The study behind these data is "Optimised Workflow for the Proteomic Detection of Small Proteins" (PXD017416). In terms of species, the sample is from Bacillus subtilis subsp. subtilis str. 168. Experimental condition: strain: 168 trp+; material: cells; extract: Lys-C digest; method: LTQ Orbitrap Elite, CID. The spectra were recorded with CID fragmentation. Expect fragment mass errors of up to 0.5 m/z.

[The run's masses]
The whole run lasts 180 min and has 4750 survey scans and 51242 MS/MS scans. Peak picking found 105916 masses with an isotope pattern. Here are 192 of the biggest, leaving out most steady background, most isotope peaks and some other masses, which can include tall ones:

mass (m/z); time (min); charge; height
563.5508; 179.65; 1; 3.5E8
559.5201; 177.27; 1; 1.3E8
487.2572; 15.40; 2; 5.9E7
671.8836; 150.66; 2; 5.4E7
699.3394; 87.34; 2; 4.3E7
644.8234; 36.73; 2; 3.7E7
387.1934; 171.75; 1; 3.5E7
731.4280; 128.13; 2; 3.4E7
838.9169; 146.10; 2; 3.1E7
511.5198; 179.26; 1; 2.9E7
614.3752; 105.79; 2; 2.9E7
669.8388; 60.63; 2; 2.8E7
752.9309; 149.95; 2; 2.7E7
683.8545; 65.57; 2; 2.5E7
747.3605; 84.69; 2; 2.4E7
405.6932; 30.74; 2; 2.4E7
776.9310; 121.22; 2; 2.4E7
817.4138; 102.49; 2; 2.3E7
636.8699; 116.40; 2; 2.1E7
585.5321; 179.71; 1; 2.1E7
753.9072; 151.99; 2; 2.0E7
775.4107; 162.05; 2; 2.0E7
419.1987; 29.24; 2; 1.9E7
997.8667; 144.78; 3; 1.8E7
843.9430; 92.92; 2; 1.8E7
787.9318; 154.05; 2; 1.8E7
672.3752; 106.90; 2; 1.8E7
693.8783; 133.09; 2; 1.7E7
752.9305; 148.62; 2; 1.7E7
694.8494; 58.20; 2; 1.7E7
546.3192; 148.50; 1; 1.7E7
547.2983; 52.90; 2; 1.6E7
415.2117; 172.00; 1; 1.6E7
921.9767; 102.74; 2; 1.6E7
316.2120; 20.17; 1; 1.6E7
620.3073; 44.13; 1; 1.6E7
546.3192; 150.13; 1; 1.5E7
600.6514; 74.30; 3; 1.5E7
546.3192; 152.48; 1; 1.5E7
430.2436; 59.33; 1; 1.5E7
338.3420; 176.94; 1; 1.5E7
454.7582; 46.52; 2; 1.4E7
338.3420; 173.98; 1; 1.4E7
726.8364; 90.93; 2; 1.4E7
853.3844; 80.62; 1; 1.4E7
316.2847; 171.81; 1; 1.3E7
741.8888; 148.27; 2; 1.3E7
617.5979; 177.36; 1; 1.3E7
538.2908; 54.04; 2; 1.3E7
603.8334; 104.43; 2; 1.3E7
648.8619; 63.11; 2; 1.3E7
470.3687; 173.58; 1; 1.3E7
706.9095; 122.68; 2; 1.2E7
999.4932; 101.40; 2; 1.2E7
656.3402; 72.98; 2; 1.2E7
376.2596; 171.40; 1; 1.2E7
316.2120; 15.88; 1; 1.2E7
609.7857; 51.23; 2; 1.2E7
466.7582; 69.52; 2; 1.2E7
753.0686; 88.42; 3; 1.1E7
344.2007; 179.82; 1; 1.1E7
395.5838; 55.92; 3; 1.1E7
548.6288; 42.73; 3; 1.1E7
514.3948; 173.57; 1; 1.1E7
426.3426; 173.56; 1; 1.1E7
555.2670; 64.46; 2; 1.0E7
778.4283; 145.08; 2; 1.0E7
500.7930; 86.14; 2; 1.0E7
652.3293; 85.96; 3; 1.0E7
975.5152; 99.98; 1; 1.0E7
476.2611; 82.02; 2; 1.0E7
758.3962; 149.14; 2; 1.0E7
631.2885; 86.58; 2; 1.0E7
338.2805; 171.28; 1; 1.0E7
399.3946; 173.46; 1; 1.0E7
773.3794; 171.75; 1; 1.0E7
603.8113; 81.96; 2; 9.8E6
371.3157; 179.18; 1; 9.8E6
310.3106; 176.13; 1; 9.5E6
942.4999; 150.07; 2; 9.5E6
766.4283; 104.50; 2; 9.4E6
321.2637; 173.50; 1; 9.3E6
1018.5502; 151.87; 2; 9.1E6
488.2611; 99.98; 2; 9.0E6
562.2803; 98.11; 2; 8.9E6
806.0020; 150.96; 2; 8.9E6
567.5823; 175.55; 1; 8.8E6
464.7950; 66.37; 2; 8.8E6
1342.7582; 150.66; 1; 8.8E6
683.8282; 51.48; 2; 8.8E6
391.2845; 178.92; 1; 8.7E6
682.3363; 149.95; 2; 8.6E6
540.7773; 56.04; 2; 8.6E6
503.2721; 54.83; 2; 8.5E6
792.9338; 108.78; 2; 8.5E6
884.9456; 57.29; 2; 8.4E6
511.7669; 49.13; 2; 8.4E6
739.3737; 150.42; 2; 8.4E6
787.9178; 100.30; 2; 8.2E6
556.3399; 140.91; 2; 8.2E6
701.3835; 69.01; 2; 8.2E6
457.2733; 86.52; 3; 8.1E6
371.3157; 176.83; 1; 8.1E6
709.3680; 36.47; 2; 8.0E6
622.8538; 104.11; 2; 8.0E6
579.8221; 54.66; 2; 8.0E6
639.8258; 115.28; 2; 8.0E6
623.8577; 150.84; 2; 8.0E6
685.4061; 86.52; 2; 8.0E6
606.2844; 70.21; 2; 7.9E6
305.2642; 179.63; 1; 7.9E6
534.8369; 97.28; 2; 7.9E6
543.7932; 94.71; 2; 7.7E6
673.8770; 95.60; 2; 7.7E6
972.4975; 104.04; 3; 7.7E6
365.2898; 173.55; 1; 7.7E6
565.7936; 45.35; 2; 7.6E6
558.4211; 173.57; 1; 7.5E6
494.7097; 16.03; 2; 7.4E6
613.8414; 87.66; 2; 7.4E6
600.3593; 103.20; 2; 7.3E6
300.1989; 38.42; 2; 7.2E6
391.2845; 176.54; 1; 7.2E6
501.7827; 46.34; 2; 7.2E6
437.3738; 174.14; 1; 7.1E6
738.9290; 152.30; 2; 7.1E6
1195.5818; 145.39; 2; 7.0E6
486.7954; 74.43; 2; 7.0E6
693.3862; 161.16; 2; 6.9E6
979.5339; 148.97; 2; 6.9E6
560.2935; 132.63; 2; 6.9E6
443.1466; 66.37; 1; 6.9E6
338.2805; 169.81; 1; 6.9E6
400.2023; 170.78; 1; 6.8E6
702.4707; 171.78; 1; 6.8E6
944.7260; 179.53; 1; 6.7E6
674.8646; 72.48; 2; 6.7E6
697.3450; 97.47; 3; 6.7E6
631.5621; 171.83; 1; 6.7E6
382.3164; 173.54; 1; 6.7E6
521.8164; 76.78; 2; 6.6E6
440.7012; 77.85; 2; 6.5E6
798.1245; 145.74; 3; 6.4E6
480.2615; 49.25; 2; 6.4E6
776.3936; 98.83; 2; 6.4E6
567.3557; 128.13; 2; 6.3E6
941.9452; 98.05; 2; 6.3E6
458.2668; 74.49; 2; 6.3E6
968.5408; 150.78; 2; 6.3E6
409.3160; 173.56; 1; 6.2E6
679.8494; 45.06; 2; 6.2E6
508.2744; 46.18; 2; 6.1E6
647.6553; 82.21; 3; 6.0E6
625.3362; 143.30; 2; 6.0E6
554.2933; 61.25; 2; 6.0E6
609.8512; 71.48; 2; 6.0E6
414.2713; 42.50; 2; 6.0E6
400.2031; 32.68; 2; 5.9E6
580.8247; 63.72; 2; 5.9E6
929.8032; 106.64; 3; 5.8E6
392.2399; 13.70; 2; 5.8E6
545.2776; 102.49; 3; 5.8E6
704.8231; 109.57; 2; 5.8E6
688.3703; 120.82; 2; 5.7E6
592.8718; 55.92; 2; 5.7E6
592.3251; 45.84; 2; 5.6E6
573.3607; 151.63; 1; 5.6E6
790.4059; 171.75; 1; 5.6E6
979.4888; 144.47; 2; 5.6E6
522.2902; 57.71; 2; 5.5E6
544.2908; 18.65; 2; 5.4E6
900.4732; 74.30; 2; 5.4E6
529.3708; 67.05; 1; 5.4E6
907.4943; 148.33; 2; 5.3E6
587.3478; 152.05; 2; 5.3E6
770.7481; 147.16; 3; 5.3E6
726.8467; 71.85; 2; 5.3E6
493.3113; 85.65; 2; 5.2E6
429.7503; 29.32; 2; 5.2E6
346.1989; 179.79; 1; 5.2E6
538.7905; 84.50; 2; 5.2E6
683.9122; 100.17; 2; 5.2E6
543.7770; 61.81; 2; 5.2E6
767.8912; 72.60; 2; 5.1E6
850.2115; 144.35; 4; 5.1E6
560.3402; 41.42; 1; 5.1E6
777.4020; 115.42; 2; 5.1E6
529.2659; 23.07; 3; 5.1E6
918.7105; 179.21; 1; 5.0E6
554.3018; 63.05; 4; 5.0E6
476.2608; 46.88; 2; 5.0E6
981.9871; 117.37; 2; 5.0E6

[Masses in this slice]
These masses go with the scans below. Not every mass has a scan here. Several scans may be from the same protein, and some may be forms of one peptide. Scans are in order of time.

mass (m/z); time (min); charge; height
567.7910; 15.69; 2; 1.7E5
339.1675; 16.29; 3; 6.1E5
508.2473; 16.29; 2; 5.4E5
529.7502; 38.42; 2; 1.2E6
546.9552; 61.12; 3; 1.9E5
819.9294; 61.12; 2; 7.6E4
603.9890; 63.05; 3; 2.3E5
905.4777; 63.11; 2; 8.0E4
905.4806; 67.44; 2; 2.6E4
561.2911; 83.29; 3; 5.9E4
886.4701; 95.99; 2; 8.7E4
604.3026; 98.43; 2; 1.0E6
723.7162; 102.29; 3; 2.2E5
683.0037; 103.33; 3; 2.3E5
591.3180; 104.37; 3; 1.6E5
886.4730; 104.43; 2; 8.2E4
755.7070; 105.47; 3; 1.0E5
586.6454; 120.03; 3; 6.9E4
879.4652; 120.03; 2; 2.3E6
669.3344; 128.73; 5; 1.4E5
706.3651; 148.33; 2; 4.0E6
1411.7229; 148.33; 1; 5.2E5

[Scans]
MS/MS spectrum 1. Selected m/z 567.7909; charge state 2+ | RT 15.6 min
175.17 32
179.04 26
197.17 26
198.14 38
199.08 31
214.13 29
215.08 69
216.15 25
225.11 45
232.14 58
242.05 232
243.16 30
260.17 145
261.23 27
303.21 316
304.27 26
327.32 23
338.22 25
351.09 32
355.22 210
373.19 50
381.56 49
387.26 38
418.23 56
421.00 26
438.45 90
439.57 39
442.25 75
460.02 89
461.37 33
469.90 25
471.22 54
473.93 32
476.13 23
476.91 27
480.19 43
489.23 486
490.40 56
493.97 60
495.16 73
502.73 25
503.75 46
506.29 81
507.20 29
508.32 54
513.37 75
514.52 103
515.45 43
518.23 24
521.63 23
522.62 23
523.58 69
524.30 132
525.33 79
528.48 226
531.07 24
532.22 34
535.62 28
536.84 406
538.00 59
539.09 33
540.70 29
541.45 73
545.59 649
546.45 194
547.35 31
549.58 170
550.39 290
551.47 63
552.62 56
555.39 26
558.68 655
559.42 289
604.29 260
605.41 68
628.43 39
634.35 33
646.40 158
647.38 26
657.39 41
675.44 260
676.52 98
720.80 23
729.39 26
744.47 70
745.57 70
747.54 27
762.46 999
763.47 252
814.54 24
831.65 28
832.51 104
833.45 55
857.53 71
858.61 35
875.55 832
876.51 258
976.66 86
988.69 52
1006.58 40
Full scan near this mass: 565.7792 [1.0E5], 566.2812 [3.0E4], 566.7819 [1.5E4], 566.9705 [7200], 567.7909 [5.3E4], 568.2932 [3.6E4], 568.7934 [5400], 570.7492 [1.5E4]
Marked peaks: 303.21 -> y2 +RK; 418.23 -> y3 +D; 489.23 -> y4 +A; 604.29 -> y5 +D; 675.44 -> y6 +A; 762.46 -> y7 +S; 875.55 -> y8 +L; 438.45 -> y8^2; 976.66 -> y9 +T; 260.17 -> b2 +(+57.02)-TT; 646.40 -> b6; 832.51 -> b8 +AD; 657.39 -> y6-18; 744.47 -> y7-18; 857.53 -> y8-18; 242.05 -> b2-18; 355.22 -> b3-18; 442.25 -> b4-18; 513.37 -> b5-18; 628.43 -> b6-18; 232.14 -> a2; 558.68 -> prec-18^2; 490.40 -> y4+i; 605.41 -> y5+i; 647.38 -> b6+i; 676.52 -> y6+i; 763.47 -> y7+i; 833.45 -> b8+i; 876.51 -> y8+i
Sequences that fit:
1. (+57.02)-TTLSADADRK, fairly high
Source protein: Phosphoenolpyruvate carboxykinase (ATP) (pckA, P54418)

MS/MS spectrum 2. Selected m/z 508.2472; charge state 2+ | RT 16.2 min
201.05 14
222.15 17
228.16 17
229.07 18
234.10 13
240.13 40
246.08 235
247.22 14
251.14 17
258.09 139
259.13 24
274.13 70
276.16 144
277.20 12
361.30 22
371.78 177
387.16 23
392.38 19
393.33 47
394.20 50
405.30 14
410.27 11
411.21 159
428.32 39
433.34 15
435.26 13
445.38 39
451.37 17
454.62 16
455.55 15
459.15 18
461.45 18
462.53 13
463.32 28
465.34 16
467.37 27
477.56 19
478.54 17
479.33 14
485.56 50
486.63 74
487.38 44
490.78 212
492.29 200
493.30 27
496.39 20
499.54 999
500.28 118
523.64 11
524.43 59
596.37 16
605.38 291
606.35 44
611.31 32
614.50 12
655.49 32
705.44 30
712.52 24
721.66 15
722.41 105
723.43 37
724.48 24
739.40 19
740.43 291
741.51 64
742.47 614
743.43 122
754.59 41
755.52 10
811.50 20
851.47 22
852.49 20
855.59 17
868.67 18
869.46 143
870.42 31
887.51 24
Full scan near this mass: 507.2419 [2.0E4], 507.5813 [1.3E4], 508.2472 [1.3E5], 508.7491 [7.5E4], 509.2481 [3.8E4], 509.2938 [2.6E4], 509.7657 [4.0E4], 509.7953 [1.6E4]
Marked peaks: 276.16 -> y2 +EK; 492.29 -> y4 +SE; 605.38 -> y5 +L; 742.47 -> y6 +H; 371.78 -> y6^2; 428.32 -> y7^2 +I; 274.13 -> b2 +C(+57.02)I; 411.21 -> b3 +H; 524.43 -> b4 +L; 611.31 -> b5 +S; 740.43 -> b6 +E; 869.46 -> b7 +E; 387.16 -> y3-18; 393.33 -> b3-18; 722.41 -> b6-18; 851.47 -> b7-18; 246.08 -> a2; 499.54 -> prec-18^2; 493.30 -> y4+i; 606.35 -> y5+i; 723.43 -> b6-18+i; 741.51 -> b6+i; 743.43 -> y6+i; 870.42 -> b7+i
Sequences that fit:
1. C(+57.02)IHLSEEK, high
Source protein: Phosphoenolpyruvate carboxykinase (ATP) (pckA, P54418)

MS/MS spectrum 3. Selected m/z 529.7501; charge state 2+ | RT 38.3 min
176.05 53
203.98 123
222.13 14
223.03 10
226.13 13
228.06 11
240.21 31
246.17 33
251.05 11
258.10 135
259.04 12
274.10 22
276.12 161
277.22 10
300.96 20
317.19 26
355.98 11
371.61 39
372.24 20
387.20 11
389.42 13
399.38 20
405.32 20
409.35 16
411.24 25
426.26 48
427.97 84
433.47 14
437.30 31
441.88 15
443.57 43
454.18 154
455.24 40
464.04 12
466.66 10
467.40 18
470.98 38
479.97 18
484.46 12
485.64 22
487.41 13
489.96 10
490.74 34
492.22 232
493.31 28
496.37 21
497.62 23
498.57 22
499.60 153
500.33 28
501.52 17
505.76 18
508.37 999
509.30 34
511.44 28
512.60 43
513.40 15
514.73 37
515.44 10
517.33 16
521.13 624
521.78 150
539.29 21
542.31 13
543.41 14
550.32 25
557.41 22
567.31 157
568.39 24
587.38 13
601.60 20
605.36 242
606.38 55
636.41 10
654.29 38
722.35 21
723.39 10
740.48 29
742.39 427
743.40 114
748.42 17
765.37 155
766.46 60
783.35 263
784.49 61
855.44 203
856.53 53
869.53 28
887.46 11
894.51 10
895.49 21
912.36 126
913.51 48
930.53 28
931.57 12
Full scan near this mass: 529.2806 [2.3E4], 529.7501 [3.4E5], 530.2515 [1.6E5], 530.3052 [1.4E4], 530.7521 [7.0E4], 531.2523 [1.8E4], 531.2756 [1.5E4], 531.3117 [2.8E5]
Against scan 2, this peptide measures about 43.01 Da heavier. Recurring here: scan 2's y2, y4, y5 and y6. Moved by the same mass: that scan's b2 to 317.19, b3 to 454.18, b4 to 567.31, b5 to 654.29, b6 to 783.35.
Marked peaks: 276.12 -> y2 +EK; 492.22 -> y4 +SE; 605.36 -> y5 +L; 742.39 -> y6 +H; 855.44 -> y7 +I; 203.98 -> b1 +(+43.01)-C(+57.02); 317.19 -> b2 +I; 454.18 -> b3 +H; 567.31 -> b4 +L; 654.29 -> b5 +S; 783.35 -> b6 +E; 912.36 -> b7 +E; 258.10 -> y2-18; 765.37 -> b6-18; 176.05 -> a1; 426.26 -> a3; 539.29 -> a4; 521.13 -> prec-18^2; 455.24 -> b3+i; 493.31 -> y4+i; 568.39 -> b4+i; 606.38 -> y5+i; 743.40 -> y6+i; 766.46 -> b6-18+i; 784.49 -> b6+i; 856.53 -> y7+i; 913.51 -> b7+i
Sequences that fit:
1. (+43.01)-C(+57.02)IHLSEEK, fairly high
Source protein: Phosphoenolpyruvate carboxykinase (ATP) (pckA, P54418)

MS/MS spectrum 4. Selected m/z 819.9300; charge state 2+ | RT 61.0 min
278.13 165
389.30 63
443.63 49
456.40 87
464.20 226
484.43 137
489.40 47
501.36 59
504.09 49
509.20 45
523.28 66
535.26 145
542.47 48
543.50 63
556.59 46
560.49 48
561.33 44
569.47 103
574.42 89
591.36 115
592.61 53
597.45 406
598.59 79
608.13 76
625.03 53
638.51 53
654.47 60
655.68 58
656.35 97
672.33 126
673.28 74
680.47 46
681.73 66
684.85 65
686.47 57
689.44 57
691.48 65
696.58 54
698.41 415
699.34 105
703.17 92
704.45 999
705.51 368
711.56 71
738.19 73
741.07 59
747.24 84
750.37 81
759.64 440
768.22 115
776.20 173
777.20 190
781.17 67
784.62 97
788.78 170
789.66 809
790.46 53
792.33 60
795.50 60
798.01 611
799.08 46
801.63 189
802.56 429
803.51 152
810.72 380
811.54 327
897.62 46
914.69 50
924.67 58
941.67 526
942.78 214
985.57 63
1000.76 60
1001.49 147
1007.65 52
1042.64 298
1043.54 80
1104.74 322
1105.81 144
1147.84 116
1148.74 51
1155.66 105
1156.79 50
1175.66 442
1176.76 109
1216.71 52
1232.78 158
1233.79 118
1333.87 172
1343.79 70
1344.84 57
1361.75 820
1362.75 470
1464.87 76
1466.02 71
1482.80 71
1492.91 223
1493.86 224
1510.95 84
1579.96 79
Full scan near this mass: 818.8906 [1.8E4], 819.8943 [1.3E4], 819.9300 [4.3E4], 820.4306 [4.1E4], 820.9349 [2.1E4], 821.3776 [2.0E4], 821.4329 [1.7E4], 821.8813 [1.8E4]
Marked peaks: 278.13 -> y2 +MK; 464.20 -> y4 +GE; 535.26 -> y5 +A; 698.41 -> y6 +Y; 985.57 -> y9 +GTE; 1042.64 -> y10 +G; 1155.66 -> y11 +I; 691.48 -> y13^2 +IL; 1482.80 -> y14 +T; 484.43 -> b4; 597.45 -> b5 +I; 654.47 -> b6 +G; 711.56 -> b7 +G; 941.67 -> b9 +TE; 1104.74 -> b10 +Y; 1175.66 -> b11 +A; 1232.78 -> b12 +G; 1361.75 -> b13 +E; 1492.91 -> b14 +M; 747.24 -> b14^2; 389.30 -> y3-18; 680.47 -> y6-18; 795.50 -> b8-17; 924.67 -> b9-17; 1343.79 -> b13-18; 456.40 -> a4; 569.47 -> a5; 784.62 -> a8; 810.72 -> prec-18^2; 598.59 -> b5+i; 699.34 -> y6+i; 942.78 -> b9+i; 1043.54 -> y10+i; 1105.81 -> b10+i; 1156.79 -> y11+i; 1176.76 -> b11+i; 1233.79 -> b12+i; 1362.75 -> b13+i; 1493.86 -> b14+i
Sequences that fit:
1. RTILIGGTEYAGEMK, high
Source protein: Phosphoenolpyruvate carboxykinase (ATP) (pckA, P54418)

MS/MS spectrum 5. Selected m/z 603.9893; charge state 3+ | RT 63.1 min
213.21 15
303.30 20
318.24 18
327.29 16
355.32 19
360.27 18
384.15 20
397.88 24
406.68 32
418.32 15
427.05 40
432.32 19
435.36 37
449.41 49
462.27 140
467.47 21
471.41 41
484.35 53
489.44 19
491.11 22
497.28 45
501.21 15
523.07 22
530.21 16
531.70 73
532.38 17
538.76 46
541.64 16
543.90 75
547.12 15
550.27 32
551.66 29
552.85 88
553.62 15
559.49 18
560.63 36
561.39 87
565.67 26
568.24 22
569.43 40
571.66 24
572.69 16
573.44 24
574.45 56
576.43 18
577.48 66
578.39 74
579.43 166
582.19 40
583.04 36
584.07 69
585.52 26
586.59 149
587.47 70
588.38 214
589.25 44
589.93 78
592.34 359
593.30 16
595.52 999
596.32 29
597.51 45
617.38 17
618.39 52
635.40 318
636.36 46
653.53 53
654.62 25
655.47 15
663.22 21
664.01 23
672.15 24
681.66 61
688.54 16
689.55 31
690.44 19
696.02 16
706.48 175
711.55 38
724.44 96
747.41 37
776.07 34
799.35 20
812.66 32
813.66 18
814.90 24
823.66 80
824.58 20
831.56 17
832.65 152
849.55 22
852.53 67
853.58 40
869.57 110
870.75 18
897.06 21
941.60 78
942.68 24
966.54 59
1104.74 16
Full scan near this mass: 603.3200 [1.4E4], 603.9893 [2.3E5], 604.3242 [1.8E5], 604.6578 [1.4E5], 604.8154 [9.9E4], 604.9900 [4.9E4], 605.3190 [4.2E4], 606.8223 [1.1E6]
Relative to scan 4, the neutral mass is about 171.10 Da heavier. Shared peaks include that scan's b4, b5, b7 and b9. Shifted by that mass, divided by the ion's charge: scan 4's b14^2 to 832.65 (b15^2 here), y2 to 449.41 (y3 here), y4 to 635.40 (y5 here), y5 to 706.48 (y6 here), y6 to 869.57 (y7 here).
Marked peaks: 449.41 -> y3 +MK(+43.01)K; 578.39 -> y4 +E; 635.40 -> y5 +G; 706.48 -> y6 +A; 869.57 -> y7 +Y; 664.01 -> y12^2; 484.35 -> b4; 597.51 -> b5 +I; 711.55 -> b7 +GG; 812.66 -> b8 +T; 941.60 -> b9 +E; 471.41 -> b9^2; 552.85 -> b10^2 +Y; 588.38 -> b11^2 +A; 832.65 -> b15^2; 561.39 -> y4-17; 618.39 -> y5-17; 462.27 -> b9-18^2; 823.66 -> b15-18^2; 636.36 -> y5+i; 813.66 -> b8+i; 870.75 -> y7+i; 942.68 -> b9+i
Sequences that fit:
1. RTILIGGTEYAGEMK(+43.01)K, fairly high
Source protein: Phosphoenolpyruvate carboxykinase (ATP) (pckA, P54418)

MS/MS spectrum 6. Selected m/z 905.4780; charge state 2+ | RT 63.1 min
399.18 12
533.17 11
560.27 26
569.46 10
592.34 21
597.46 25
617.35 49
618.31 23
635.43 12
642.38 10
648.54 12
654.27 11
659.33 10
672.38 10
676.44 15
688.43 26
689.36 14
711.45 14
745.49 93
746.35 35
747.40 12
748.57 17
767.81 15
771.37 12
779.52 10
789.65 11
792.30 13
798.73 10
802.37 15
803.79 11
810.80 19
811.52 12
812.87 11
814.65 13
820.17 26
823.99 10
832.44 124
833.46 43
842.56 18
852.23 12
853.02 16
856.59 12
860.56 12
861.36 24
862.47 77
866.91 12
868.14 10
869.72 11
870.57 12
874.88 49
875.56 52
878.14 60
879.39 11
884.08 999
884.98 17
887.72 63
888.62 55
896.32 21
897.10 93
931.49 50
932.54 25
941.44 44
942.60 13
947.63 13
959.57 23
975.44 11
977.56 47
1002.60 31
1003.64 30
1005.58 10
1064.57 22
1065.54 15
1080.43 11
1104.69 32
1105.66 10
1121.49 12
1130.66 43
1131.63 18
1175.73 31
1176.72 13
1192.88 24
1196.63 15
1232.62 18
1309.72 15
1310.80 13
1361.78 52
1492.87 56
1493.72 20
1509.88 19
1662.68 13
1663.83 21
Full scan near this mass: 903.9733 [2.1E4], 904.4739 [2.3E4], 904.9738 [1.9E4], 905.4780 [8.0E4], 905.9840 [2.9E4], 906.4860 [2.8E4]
Relative to scan 4, this peptide measures about 171.10 Da heavier. Shared peaks include that scan's b5, b10, b11, b13 and b14. Moved by the same mass, divided by the ion's charge: that scan's b14^2 to 832.44 (b15^2 here).
Marked peaks: 597.46 -> b5; 1104.69 -> b10; 1175.73 -> b11 +A; 1361.78 -> b13 +GE; 1492.87 -> b14 +M; 1663.83 -> b15 +K(+43.01); 832.44 -> b15^2; 560.27 -> y4-18; 617.35 -> y5-18; 688.43 -> y6-18; 1105.66 -> b10+i; 1176.72 -> b11+i; 1493.72 -> b14+i
Sequences that fit:
1. RTILIGGTEYAGEMK(+43.01)K, fairly high
Source protein: Phosphoenolpyruvate carboxykinase (ATP) (pckA, P54418)

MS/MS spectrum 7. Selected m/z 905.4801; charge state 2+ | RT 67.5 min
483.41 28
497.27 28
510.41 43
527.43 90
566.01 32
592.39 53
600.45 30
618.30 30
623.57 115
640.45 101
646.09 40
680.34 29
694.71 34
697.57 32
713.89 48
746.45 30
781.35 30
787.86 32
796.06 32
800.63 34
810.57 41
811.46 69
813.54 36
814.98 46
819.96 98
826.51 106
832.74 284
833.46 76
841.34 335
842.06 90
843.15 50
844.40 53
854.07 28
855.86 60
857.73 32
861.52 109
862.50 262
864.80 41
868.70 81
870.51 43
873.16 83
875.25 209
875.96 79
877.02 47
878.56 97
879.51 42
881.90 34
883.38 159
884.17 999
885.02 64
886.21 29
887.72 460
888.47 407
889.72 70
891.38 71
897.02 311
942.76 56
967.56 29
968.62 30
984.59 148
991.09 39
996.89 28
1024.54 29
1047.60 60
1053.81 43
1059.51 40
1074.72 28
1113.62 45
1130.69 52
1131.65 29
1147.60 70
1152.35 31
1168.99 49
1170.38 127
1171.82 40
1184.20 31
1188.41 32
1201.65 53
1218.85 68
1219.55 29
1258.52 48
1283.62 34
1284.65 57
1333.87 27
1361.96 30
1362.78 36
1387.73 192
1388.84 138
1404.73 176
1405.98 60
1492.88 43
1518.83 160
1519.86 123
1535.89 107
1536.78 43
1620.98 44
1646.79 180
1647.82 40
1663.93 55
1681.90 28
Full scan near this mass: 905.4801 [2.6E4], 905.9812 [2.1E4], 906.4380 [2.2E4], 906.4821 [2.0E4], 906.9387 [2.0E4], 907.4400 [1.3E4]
Marked peaks: 592.39 -> y5; 826.51 -> y7 +YA; 1113.62 -> y10 +GTE; 1283.62 -> y12 +IG; 527.43 -> b4; 640.45 -> b5 +I; 697.57 -> b6 +G; 984.59 -> b9 +GTE; 1147.60 -> b10 +Y; 1404.73 -> b13 +AGE; 1535.89 -> b14 +M; 1663.93 -> b15 +K; 832.74 -> b15^2; 1492.88 -> y14-17; 510.41 -> b4-17; 623.57 -> b5-17; 967.56 -> b9-17; 1130.69 -> b10-17; 1201.65 -> b11-17; 1387.73 -> b13-17; 1518.83 -> b14-17; 1646.79 -> b15-17; 1131.65 -> b10-17+i; 1388.84 -> b13-17+i; 1519.86 -> b14-17+i; 1536.78 -> b14+i; 1647.82 -> b15-17+i
Sequences that fit:
1. (+43.01)-RTILIGGTEYAGEMKK, medium
Source protein: Phosphoenolpyruvate carboxykinase (ATP) (pckA, P54418), if the peptide is right

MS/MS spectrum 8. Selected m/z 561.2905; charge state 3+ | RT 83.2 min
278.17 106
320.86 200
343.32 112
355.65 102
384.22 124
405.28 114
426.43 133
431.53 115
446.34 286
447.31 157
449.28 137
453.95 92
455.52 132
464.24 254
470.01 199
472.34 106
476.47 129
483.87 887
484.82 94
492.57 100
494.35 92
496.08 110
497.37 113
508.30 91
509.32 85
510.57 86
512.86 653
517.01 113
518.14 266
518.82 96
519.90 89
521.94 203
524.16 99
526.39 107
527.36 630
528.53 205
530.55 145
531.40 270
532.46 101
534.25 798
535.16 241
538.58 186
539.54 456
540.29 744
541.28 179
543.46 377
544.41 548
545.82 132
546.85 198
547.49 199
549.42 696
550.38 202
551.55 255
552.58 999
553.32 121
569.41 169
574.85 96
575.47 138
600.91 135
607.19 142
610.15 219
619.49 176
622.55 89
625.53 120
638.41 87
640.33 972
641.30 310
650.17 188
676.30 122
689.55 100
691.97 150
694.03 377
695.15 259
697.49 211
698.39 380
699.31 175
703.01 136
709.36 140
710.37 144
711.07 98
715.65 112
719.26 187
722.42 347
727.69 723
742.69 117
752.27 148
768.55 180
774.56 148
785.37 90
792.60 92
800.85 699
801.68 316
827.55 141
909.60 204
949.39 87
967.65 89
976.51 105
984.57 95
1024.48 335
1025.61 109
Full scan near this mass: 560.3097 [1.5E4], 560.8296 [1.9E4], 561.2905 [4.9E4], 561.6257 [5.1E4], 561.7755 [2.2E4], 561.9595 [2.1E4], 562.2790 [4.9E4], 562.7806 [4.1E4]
Relative to scan 4, the neutral mass is about 43.00 Da heavier. Recurring here: scan 4's y2, y4 and y6. Moved by the same mass, divided by the ion's charge: scan 4's b4 to 527.36, b5 to 640.33, b6 to 697.49, b9 to 984.57, b14^2 to 768.55.
Marked peaks: 278.17 -> y2 +MK; 464.24 -> y4 +GE; 698.39 -> y6 +YA; 521.94 -> y10^2; 527.36 -> b4; 640.33 -> b5 +I; 697.49 -> b6 +G; 984.57 -> b9 +GTE; 610.15 -> b11^2 +YA; 638.41 -> b12^2 +G; 703.01 -> b13^2 +E; 768.55 -> b14^2 +M; 694.03 -> b13-18^2; 528.53 -> b4+i; 641.30 -> b5+i; 699.31 -> y6+i
Sequences that fit:
1. (+43.01)-RTILIGGTEYAGEMK, medium
Source protein: Phosphoenolpyruvate carboxykinase (ATP) (pckA, P54418), if the peptide is right

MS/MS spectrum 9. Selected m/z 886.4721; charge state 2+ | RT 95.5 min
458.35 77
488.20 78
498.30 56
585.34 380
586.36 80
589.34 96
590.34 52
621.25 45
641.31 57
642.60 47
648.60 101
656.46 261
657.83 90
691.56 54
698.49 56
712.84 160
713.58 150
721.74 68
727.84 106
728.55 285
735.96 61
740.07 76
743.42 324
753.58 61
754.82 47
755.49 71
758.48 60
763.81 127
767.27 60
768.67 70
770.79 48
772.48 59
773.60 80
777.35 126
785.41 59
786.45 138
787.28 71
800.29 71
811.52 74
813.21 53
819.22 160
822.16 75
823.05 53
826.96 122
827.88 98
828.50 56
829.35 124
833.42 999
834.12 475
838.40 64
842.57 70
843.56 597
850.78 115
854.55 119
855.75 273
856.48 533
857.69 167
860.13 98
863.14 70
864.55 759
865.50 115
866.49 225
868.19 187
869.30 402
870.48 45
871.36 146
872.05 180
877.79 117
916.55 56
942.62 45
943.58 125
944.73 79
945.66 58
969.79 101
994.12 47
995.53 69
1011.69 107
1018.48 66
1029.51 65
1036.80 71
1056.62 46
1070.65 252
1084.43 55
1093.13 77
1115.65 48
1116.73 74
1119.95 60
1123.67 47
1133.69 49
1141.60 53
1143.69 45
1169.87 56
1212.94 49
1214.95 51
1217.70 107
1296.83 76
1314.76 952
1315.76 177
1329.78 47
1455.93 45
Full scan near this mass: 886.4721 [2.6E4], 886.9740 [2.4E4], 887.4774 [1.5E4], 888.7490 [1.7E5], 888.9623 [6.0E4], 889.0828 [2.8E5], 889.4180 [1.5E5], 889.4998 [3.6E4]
Marked peaks: 585.34 -> y4; 656.46 -> y5 +A; 743.42 -> y6 +S; 856.48 -> y7 +L; 1070.65 -> y9 +TI; 1217.70 -> y10 +F; 1314.76 -> y11 +P; 657.83 -> y11^2; 458.35 -> b4; 916.55 -> b8; 1029.51 -> b9 +L; 1116.73 -> b10 +S; 838.40 -> y7-18; 1296.83 -> y11-18; 785.41 -> b7-18; 786.45 -> y13^2 or b7-17; 877.79 -> prec-18^2; 586.36 -> y4+i; 1315.76 -> y11+i
Sequences that fit:
1. TVEQPFTILSAPH(+57.02)FK, fairly high
Source protein: Phosphoenolpyruvate carboxykinase (ATP) (pckA, P54418)

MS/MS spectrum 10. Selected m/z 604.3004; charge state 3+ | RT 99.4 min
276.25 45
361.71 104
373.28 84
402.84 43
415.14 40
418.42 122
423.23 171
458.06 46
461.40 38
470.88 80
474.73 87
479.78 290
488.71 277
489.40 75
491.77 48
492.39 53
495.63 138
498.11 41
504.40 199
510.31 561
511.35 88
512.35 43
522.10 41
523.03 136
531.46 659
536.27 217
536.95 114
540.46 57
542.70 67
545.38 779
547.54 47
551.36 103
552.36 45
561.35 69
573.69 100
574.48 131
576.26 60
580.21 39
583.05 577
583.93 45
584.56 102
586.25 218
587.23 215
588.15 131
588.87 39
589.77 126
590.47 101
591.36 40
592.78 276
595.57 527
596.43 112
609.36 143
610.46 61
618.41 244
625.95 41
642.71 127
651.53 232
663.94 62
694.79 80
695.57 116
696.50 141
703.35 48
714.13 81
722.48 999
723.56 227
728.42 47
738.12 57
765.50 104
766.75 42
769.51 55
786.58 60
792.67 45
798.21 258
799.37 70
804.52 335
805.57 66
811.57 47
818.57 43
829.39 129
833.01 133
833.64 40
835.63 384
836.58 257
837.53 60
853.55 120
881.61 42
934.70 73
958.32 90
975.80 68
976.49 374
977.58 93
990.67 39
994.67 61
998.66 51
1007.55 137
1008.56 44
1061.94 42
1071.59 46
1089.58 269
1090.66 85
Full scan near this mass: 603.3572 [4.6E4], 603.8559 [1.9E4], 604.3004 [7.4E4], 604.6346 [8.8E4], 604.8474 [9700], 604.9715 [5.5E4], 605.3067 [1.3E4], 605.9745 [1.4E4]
Marked peaks: 276.25 -> y2 +EK; 423.23 -> y3 +F; 510.31 -> y4 +S; 609.36 -> y5 +V; 722.48 -> y6 +I; 835.63 -> y7 +I; 418.42 -> y7^2; 769.51 -> y13^2; 798.21 -> y14^2 +G; 728.42 -> b7; 829.39 -> b8 +T; 976.49 -> b9 +F; 488.71 -> b9^2; 1089.58 -> b10 +I; 545.38 -> b10^2; 651.53 -> b12^2 +IV; 833.01 -> b15^2 +SFE; 818.57 -> y7-17; 536.27 -> b10-18^2; 479.78 -> b9-18^2 or y12^3; 511.35 -> y4+i; 610.46 -> y5+i; 723.56 -> y6+i; 836.58 -> y7+i; 977.58 -> b9+i; 1090.66 -> b10+i
Sequences that fit:
1. TDGTHSETFIIVSFEK, high
Source protein: Phosphoenolpyruvate carboxykinase (ATP) (pckA, P54418)

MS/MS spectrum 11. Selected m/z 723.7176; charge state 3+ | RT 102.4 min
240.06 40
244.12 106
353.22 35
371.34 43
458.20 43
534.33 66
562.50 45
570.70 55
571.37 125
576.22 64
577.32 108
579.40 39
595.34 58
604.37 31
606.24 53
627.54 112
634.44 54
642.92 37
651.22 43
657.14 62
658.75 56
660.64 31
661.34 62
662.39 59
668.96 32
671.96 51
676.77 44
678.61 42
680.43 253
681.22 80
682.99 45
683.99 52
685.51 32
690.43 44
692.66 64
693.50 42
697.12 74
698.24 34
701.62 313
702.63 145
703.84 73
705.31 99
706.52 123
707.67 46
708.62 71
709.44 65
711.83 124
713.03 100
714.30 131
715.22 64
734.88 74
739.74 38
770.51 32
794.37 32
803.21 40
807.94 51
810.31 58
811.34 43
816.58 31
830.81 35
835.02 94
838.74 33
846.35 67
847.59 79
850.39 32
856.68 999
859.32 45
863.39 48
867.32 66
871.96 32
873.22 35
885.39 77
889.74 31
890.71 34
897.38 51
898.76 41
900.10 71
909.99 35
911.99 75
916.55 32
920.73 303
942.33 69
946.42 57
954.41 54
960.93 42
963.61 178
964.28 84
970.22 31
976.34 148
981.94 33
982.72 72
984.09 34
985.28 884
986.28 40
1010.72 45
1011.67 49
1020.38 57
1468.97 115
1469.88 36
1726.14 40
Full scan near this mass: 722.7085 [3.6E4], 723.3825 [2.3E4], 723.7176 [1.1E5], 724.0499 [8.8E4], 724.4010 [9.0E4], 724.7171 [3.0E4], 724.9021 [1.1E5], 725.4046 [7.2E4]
Compared with scan 9, this peptide measures about 397.20 Da heavier. The peaks in common include scan 9's b4 and b8. Shifted by that mass, divided by the ion's charge: scan 9's y11^2 to 856.68 (y15^2 here).
Marked peaks: 244.12 -> y2 +PK; 885.39 -> y7; 627.54 -> y11^2; 807.94 -> y14^2 +FTI; 856.68 -> y15^2 +P; 920.73 -> y16^2 +Q; 985.28 -> y17^2 +E; 458.20 -> b4; 916.55 -> b8; 711.83 -> b13^2; 963.61 -> b17^2; 964.28 -> y8-18; 976.34 -> y17-18^2 or y17-17^2
Sequences that fit:
1. TVEQPFTILSAPHFK(+43.01)ADPK, low
Source protein: Phosphoenolpyruvate carboxykinase (ATP) (pckA, P54418), if the peptide is right

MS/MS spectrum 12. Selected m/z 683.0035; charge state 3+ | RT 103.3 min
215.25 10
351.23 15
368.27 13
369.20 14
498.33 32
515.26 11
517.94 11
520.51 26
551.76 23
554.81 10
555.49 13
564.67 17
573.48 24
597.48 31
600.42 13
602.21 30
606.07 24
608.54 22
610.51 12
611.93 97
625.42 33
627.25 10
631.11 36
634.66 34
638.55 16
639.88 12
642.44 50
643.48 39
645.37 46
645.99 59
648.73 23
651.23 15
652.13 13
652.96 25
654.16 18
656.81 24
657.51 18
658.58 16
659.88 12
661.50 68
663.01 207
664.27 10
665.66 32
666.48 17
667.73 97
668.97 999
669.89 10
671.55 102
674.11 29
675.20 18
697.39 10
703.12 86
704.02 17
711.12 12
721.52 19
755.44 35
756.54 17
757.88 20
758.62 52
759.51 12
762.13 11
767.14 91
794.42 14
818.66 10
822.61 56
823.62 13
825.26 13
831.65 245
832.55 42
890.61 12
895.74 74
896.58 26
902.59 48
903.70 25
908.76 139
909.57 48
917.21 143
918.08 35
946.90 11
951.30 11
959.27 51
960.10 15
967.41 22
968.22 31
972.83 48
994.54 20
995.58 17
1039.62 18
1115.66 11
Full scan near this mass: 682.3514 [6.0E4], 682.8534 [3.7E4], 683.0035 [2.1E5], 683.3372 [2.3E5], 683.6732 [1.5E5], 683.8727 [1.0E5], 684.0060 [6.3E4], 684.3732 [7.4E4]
Marked peaks: 642.44 -> y6; 755.44 -> y7 +L; 902.59 -> y8 +F; 520.51 -> y9^2 +H; 667.73 -> y11^2 +MY; 703.12 -> y12^2 +A; 767.14 -> y13^2 +Q; 831.65 -> y14^2 +E; 917.21 -> y15^2 +K(+43.01); 611.93 -> y15^3; 573.48 -> b9^2; 756.54 -> y7+i; 903.70 -> y8+i
Sequences that fit:
1. LTK(+43.01)EQAMYHFLSGYTSK, medium
2. (+43.01)-LTKEQAMYHFLSGYTSK, very low
Source protein: Phosphoenolpyruvate carboxykinase (ATP) (pckA, P54418)

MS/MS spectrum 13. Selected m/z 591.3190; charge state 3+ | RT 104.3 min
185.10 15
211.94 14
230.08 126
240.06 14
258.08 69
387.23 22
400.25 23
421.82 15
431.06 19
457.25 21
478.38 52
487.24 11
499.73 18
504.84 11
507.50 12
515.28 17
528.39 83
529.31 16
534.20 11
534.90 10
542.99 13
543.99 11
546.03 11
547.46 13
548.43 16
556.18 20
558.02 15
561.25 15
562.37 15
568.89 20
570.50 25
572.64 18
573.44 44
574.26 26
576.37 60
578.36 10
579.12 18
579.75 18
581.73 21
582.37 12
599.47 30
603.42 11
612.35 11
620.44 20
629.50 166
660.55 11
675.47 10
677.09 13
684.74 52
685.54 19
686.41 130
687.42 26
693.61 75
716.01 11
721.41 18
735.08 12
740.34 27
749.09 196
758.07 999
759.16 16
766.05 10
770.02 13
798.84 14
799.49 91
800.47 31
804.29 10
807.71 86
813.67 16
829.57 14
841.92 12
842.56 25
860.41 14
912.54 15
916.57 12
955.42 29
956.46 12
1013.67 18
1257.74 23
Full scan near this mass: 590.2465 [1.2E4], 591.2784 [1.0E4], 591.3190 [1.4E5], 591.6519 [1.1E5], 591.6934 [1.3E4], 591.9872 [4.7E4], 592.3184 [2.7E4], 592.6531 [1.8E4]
Marked peaks: 528.39 -> y4; 599.47 -> y5 +A; 686.41 -> y6 +S; 799.49 -> y7 +L; 400.25 -> y7^2; 1257.74 -> y11; 629.50 -> y11^2; 693.61 -> y12^2 +Q; 758.07 -> y13^2 +E; 807.71 -> y14^2 +V; 387.23 -> b3 +(+57.02)-TVE; 620.44 -> y11-18^2; 749.09 -> y13-18^2; 478.38 -> b8-18^2; 230.08 -> a2; 529.31 -> y4+i; 687.42 -> y6+i; 800.47 -> y7+i
Sequences that fit:
1. (+57.02)-TVEQPFTILSAPHFK, fairly high
Source protein: Phosphoenolpyruvate carboxykinase (ATP) (pckA, P54418)

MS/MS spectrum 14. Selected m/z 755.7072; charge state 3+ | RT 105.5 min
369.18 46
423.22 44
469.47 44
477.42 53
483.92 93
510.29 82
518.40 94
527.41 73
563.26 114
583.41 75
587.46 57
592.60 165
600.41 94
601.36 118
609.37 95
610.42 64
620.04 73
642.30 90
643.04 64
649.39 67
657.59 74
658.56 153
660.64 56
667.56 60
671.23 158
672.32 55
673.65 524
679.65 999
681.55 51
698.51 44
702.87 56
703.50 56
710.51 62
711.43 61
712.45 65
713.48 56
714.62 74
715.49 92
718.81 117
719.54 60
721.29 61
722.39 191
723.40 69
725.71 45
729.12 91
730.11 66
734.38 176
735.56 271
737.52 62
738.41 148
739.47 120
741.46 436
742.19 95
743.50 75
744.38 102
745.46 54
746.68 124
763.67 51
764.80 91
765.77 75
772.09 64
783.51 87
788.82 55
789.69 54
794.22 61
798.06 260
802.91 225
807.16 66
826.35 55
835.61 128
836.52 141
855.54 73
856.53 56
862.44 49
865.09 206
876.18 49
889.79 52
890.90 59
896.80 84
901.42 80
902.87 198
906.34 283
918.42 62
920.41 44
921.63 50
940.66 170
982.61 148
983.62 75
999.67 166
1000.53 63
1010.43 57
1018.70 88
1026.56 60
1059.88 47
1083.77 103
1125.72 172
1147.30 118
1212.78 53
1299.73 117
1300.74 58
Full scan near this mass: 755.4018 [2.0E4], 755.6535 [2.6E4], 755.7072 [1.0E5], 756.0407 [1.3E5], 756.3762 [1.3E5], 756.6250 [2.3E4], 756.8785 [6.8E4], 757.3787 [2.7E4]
Against scan 10, this peptide measures about 454.22 Da heavier. Shared peaks include scan 10's y3, y4, y5, y6, y7 and y14^2.
Marked peaks: 423.22 -> y3 +FEK; 510.29 -> y4 +S; 609.37 -> y5 +V; 722.39 -> y6 +I; 835.61 -> y7 +I; 982.61 -> y8 +F; 1083.77 -> y9 +T; 1212.78 -> y10 +E; 1299.73 -> y11 +S; 718.81 -> y12^2 +H; 798.06 -> y14^2 +GT; 855.54 -> y15^2 +D; 906.34 -> y16^2 +T; 1018.70 -> y18^2 +PK; 679.65 -> y18^3; 671.23 -> b6; 483.92 -> b9^2 +GTH; 527.41 -> b10^2 +S; 642.30 -> b12^2 +ET; 673.65 -> y18-18^3; 518.40 -> b10-18^2; 672.32 -> b6+i; 723.40 -> y6+i; 983.62 -> y8+i; 1300.74 -> y11+i
Sequences that fit:
1. (+43.01)-ADPKTDGTHSETFIIVSFEK, medium
Source protein: Phosphoenolpyruvate carboxykinase (ATP) (pckA, P54418), if the peptide is right

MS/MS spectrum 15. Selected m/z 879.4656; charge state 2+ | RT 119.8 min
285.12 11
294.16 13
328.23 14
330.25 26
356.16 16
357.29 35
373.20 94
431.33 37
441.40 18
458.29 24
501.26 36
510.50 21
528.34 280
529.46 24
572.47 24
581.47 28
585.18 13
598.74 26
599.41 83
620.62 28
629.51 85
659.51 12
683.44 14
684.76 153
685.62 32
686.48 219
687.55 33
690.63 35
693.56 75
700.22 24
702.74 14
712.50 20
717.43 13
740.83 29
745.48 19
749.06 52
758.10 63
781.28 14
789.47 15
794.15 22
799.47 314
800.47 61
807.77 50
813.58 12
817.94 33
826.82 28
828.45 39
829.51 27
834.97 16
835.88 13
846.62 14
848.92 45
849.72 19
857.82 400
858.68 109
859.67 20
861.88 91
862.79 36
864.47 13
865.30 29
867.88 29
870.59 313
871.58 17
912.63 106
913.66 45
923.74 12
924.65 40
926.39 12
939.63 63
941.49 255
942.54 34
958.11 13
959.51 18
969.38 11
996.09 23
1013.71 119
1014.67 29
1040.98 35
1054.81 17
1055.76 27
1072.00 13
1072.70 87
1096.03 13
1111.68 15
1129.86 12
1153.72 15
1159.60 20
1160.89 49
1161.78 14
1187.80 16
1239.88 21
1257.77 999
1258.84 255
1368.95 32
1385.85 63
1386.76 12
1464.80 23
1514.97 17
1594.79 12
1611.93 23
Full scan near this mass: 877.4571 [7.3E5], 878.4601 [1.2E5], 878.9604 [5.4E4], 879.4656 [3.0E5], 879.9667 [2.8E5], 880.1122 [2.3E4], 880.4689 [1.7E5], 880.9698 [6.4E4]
Relative to scan 13, this peptide measures about 14.02 Da lighter. Shared peaks include that scan's y5, y6, y7, y11, y11^2, y12^2, y13^2 and y14^2. Shifted by that mass: that scan's b3 to 373.20.
Marked peaks: 431.33 -> y3 +HFK; 528.34 -> y4 +P; 599.41 -> y5 +A; 686.48 -> y6 +S; 799.47 -> y7 +L; 912.63 -> y8 +I; 1013.71 -> y9 +T; 1257.77 -> y11 +PF; 629.51 -> y11^2; 1385.85 -> y12 +Q; 693.56 -> y12^2; 758.10 -> y13^2 +E; 807.77 -> y14^2 +V; 373.20 -> b3 +(+43.01)-TVE; 501.26 -> b4 +Q; 1072.70 -> b9; 1159.60 -> b10 +S; 1464.80 -> b13 +APH; 1611.93 -> b14 +F; 1239.88 -> y11-18; 684.76 -> y12-18^2; 828.45 -> b7-18; 941.49 -> b8-18; 1055.76 -> b9-17; 870.59 -> prec-18^2; 529.46 -> y4+i; 687.55 -> y6+i; 800.47 -> y7+i; 913.66 -> y8+i; 1014.67 -> y9+i; 1258.84 -> y11+i; 1386.76 -> y12+i
Sequences that fit:
1. (+43.01)-TVEQPFTILSAPHFK, fairly high
Source protein: Phosphoenolpyruvate carboxykinase (ATP) (pckA, P54418)

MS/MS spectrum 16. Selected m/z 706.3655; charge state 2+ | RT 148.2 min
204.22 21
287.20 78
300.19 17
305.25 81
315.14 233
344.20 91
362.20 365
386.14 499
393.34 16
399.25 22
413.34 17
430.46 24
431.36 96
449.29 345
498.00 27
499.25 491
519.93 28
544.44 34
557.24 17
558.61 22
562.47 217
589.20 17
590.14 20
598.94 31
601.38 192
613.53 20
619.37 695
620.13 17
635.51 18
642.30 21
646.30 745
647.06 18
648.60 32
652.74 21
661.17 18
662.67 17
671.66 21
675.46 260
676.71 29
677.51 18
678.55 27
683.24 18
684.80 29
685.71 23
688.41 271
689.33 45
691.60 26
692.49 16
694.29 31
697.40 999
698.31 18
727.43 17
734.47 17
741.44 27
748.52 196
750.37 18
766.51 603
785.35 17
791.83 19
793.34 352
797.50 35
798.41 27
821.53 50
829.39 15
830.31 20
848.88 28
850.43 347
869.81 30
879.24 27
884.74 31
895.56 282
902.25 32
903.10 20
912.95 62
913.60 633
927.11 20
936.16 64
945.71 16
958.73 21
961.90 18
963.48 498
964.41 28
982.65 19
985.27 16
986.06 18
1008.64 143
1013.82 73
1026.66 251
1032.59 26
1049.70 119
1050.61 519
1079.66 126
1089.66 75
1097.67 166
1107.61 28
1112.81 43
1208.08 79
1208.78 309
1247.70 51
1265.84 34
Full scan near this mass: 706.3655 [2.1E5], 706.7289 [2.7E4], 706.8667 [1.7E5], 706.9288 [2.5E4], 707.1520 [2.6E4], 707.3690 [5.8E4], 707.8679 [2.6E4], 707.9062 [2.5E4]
Marked peaks: 204.22 -> y2 +GK; 305.25 -> y3 +T; 362.20 -> y4 +G; 449.29 -> y5 +S; 562.47 -> y6 +L; 619.37 -> y7 +G; 766.51 -> y8 +F; 913.60 -> y9 +F; 1026.66 -> y10 +L; 1097.67 -> y11 +A; 598.94 -> y12^2 +V; 315.14 -> b3 +(+43.01)-GDV; 386.14 -> b4 +A; 499.25 -> b5 +L; 646.30 -> b6 +F; 793.34 -> b7 +F; 850.43 -> b8 +G; 963.48 -> b9 +L; 1050.61 -> b10 +S; 1107.61 -> b11 +G; 344.20 -> y4-18; 601.38 -> y7-18; 748.52 -> y8-18; 895.56 -> y9-18; 1008.64 -> y10-18; 1079.66 -> y11-18; 1032.59 -> b10-18; 1089.66 -> b11-18; 1247.70 -> b13-18; 697.40 -> prec-18^2; 964.41 -> b9+i
Sequences that fit:
1. (+43.01)-GDVALFFGLSGTGK, fairly high
Source protein: Phosphoenolpyruvate carboxykinase (ATP) (pckA, P54418)

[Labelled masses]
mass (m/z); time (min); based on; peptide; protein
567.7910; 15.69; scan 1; (+57.02)-TTLSADADRK; pckA
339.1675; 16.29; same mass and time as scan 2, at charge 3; C(+57.02)IHLSEEK; pckA
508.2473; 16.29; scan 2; C(+57.02)IHLSEEK; pckA
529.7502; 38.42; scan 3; (+43.01)-C(+57.02)IHLSEEK; pckA
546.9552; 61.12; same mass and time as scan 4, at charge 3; RTILIGGTEYAGEMK; pckA
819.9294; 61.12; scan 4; RTILIGGTEYAGEMK; pckA
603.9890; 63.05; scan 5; RTILIGGTEYAGEMK(+43.01)K; pckA
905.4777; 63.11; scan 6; RTILIGGTEYAGEMK(+43.01)K; pckA
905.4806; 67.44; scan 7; (+43.01)-RTILIGGTEYAGEMKK (uncertain); pckA, if the peptide is right
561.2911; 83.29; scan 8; (+43.01)-RTILIGGTEYAGEMK (uncertain); pckA, if the peptide is right
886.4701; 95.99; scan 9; TVEQPFTILSAPH(+57.02)FK; pckA
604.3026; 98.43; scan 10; TDGTHSETFIIVSFEK; pckA
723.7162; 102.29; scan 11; TVEQPFTILSAPHFK(+43.01)ADPK (uncertain); pckA, if the peptide is right
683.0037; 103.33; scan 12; LTK(+43.01)EQAMYHFLSGYTSK (site uncertain); pckA
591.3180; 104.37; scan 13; (+57.02)-TVEQPFTILSAPHFK; pckA
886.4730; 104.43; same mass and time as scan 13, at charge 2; (+57.02)-TVEQPFTILSAPHFK; pckA
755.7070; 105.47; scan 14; (+43.01)-ADPKTDGTHSETFIIVSFEK (uncertain); pckA, if the peptide is right
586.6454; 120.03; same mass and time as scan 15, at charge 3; (+43.01)-TVEQPFTILSAPHFK; pckA
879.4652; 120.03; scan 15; (+43.01)-TVEQPFTILSAPHFK; pckA
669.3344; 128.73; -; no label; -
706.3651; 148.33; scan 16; (+43.01)-GDVALFFGLSGTGK; pckA
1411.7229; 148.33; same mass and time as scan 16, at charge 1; (+43.01)-GDVALFFGLSGTGK; pckA

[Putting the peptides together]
- Scans 1, 2, 3, 4, 5, 6, 9, 10, 12, 13, 15 and 16: 8 peptides of Phosphoenolpyruvate carboxykinase (ATP) (pckA, P54418). These scans cover residues 148-162, 167-198, 226-249, 274-281 and 359-375 of its 527 residues. Scans 7, 8, 11 and 14 may belong here too.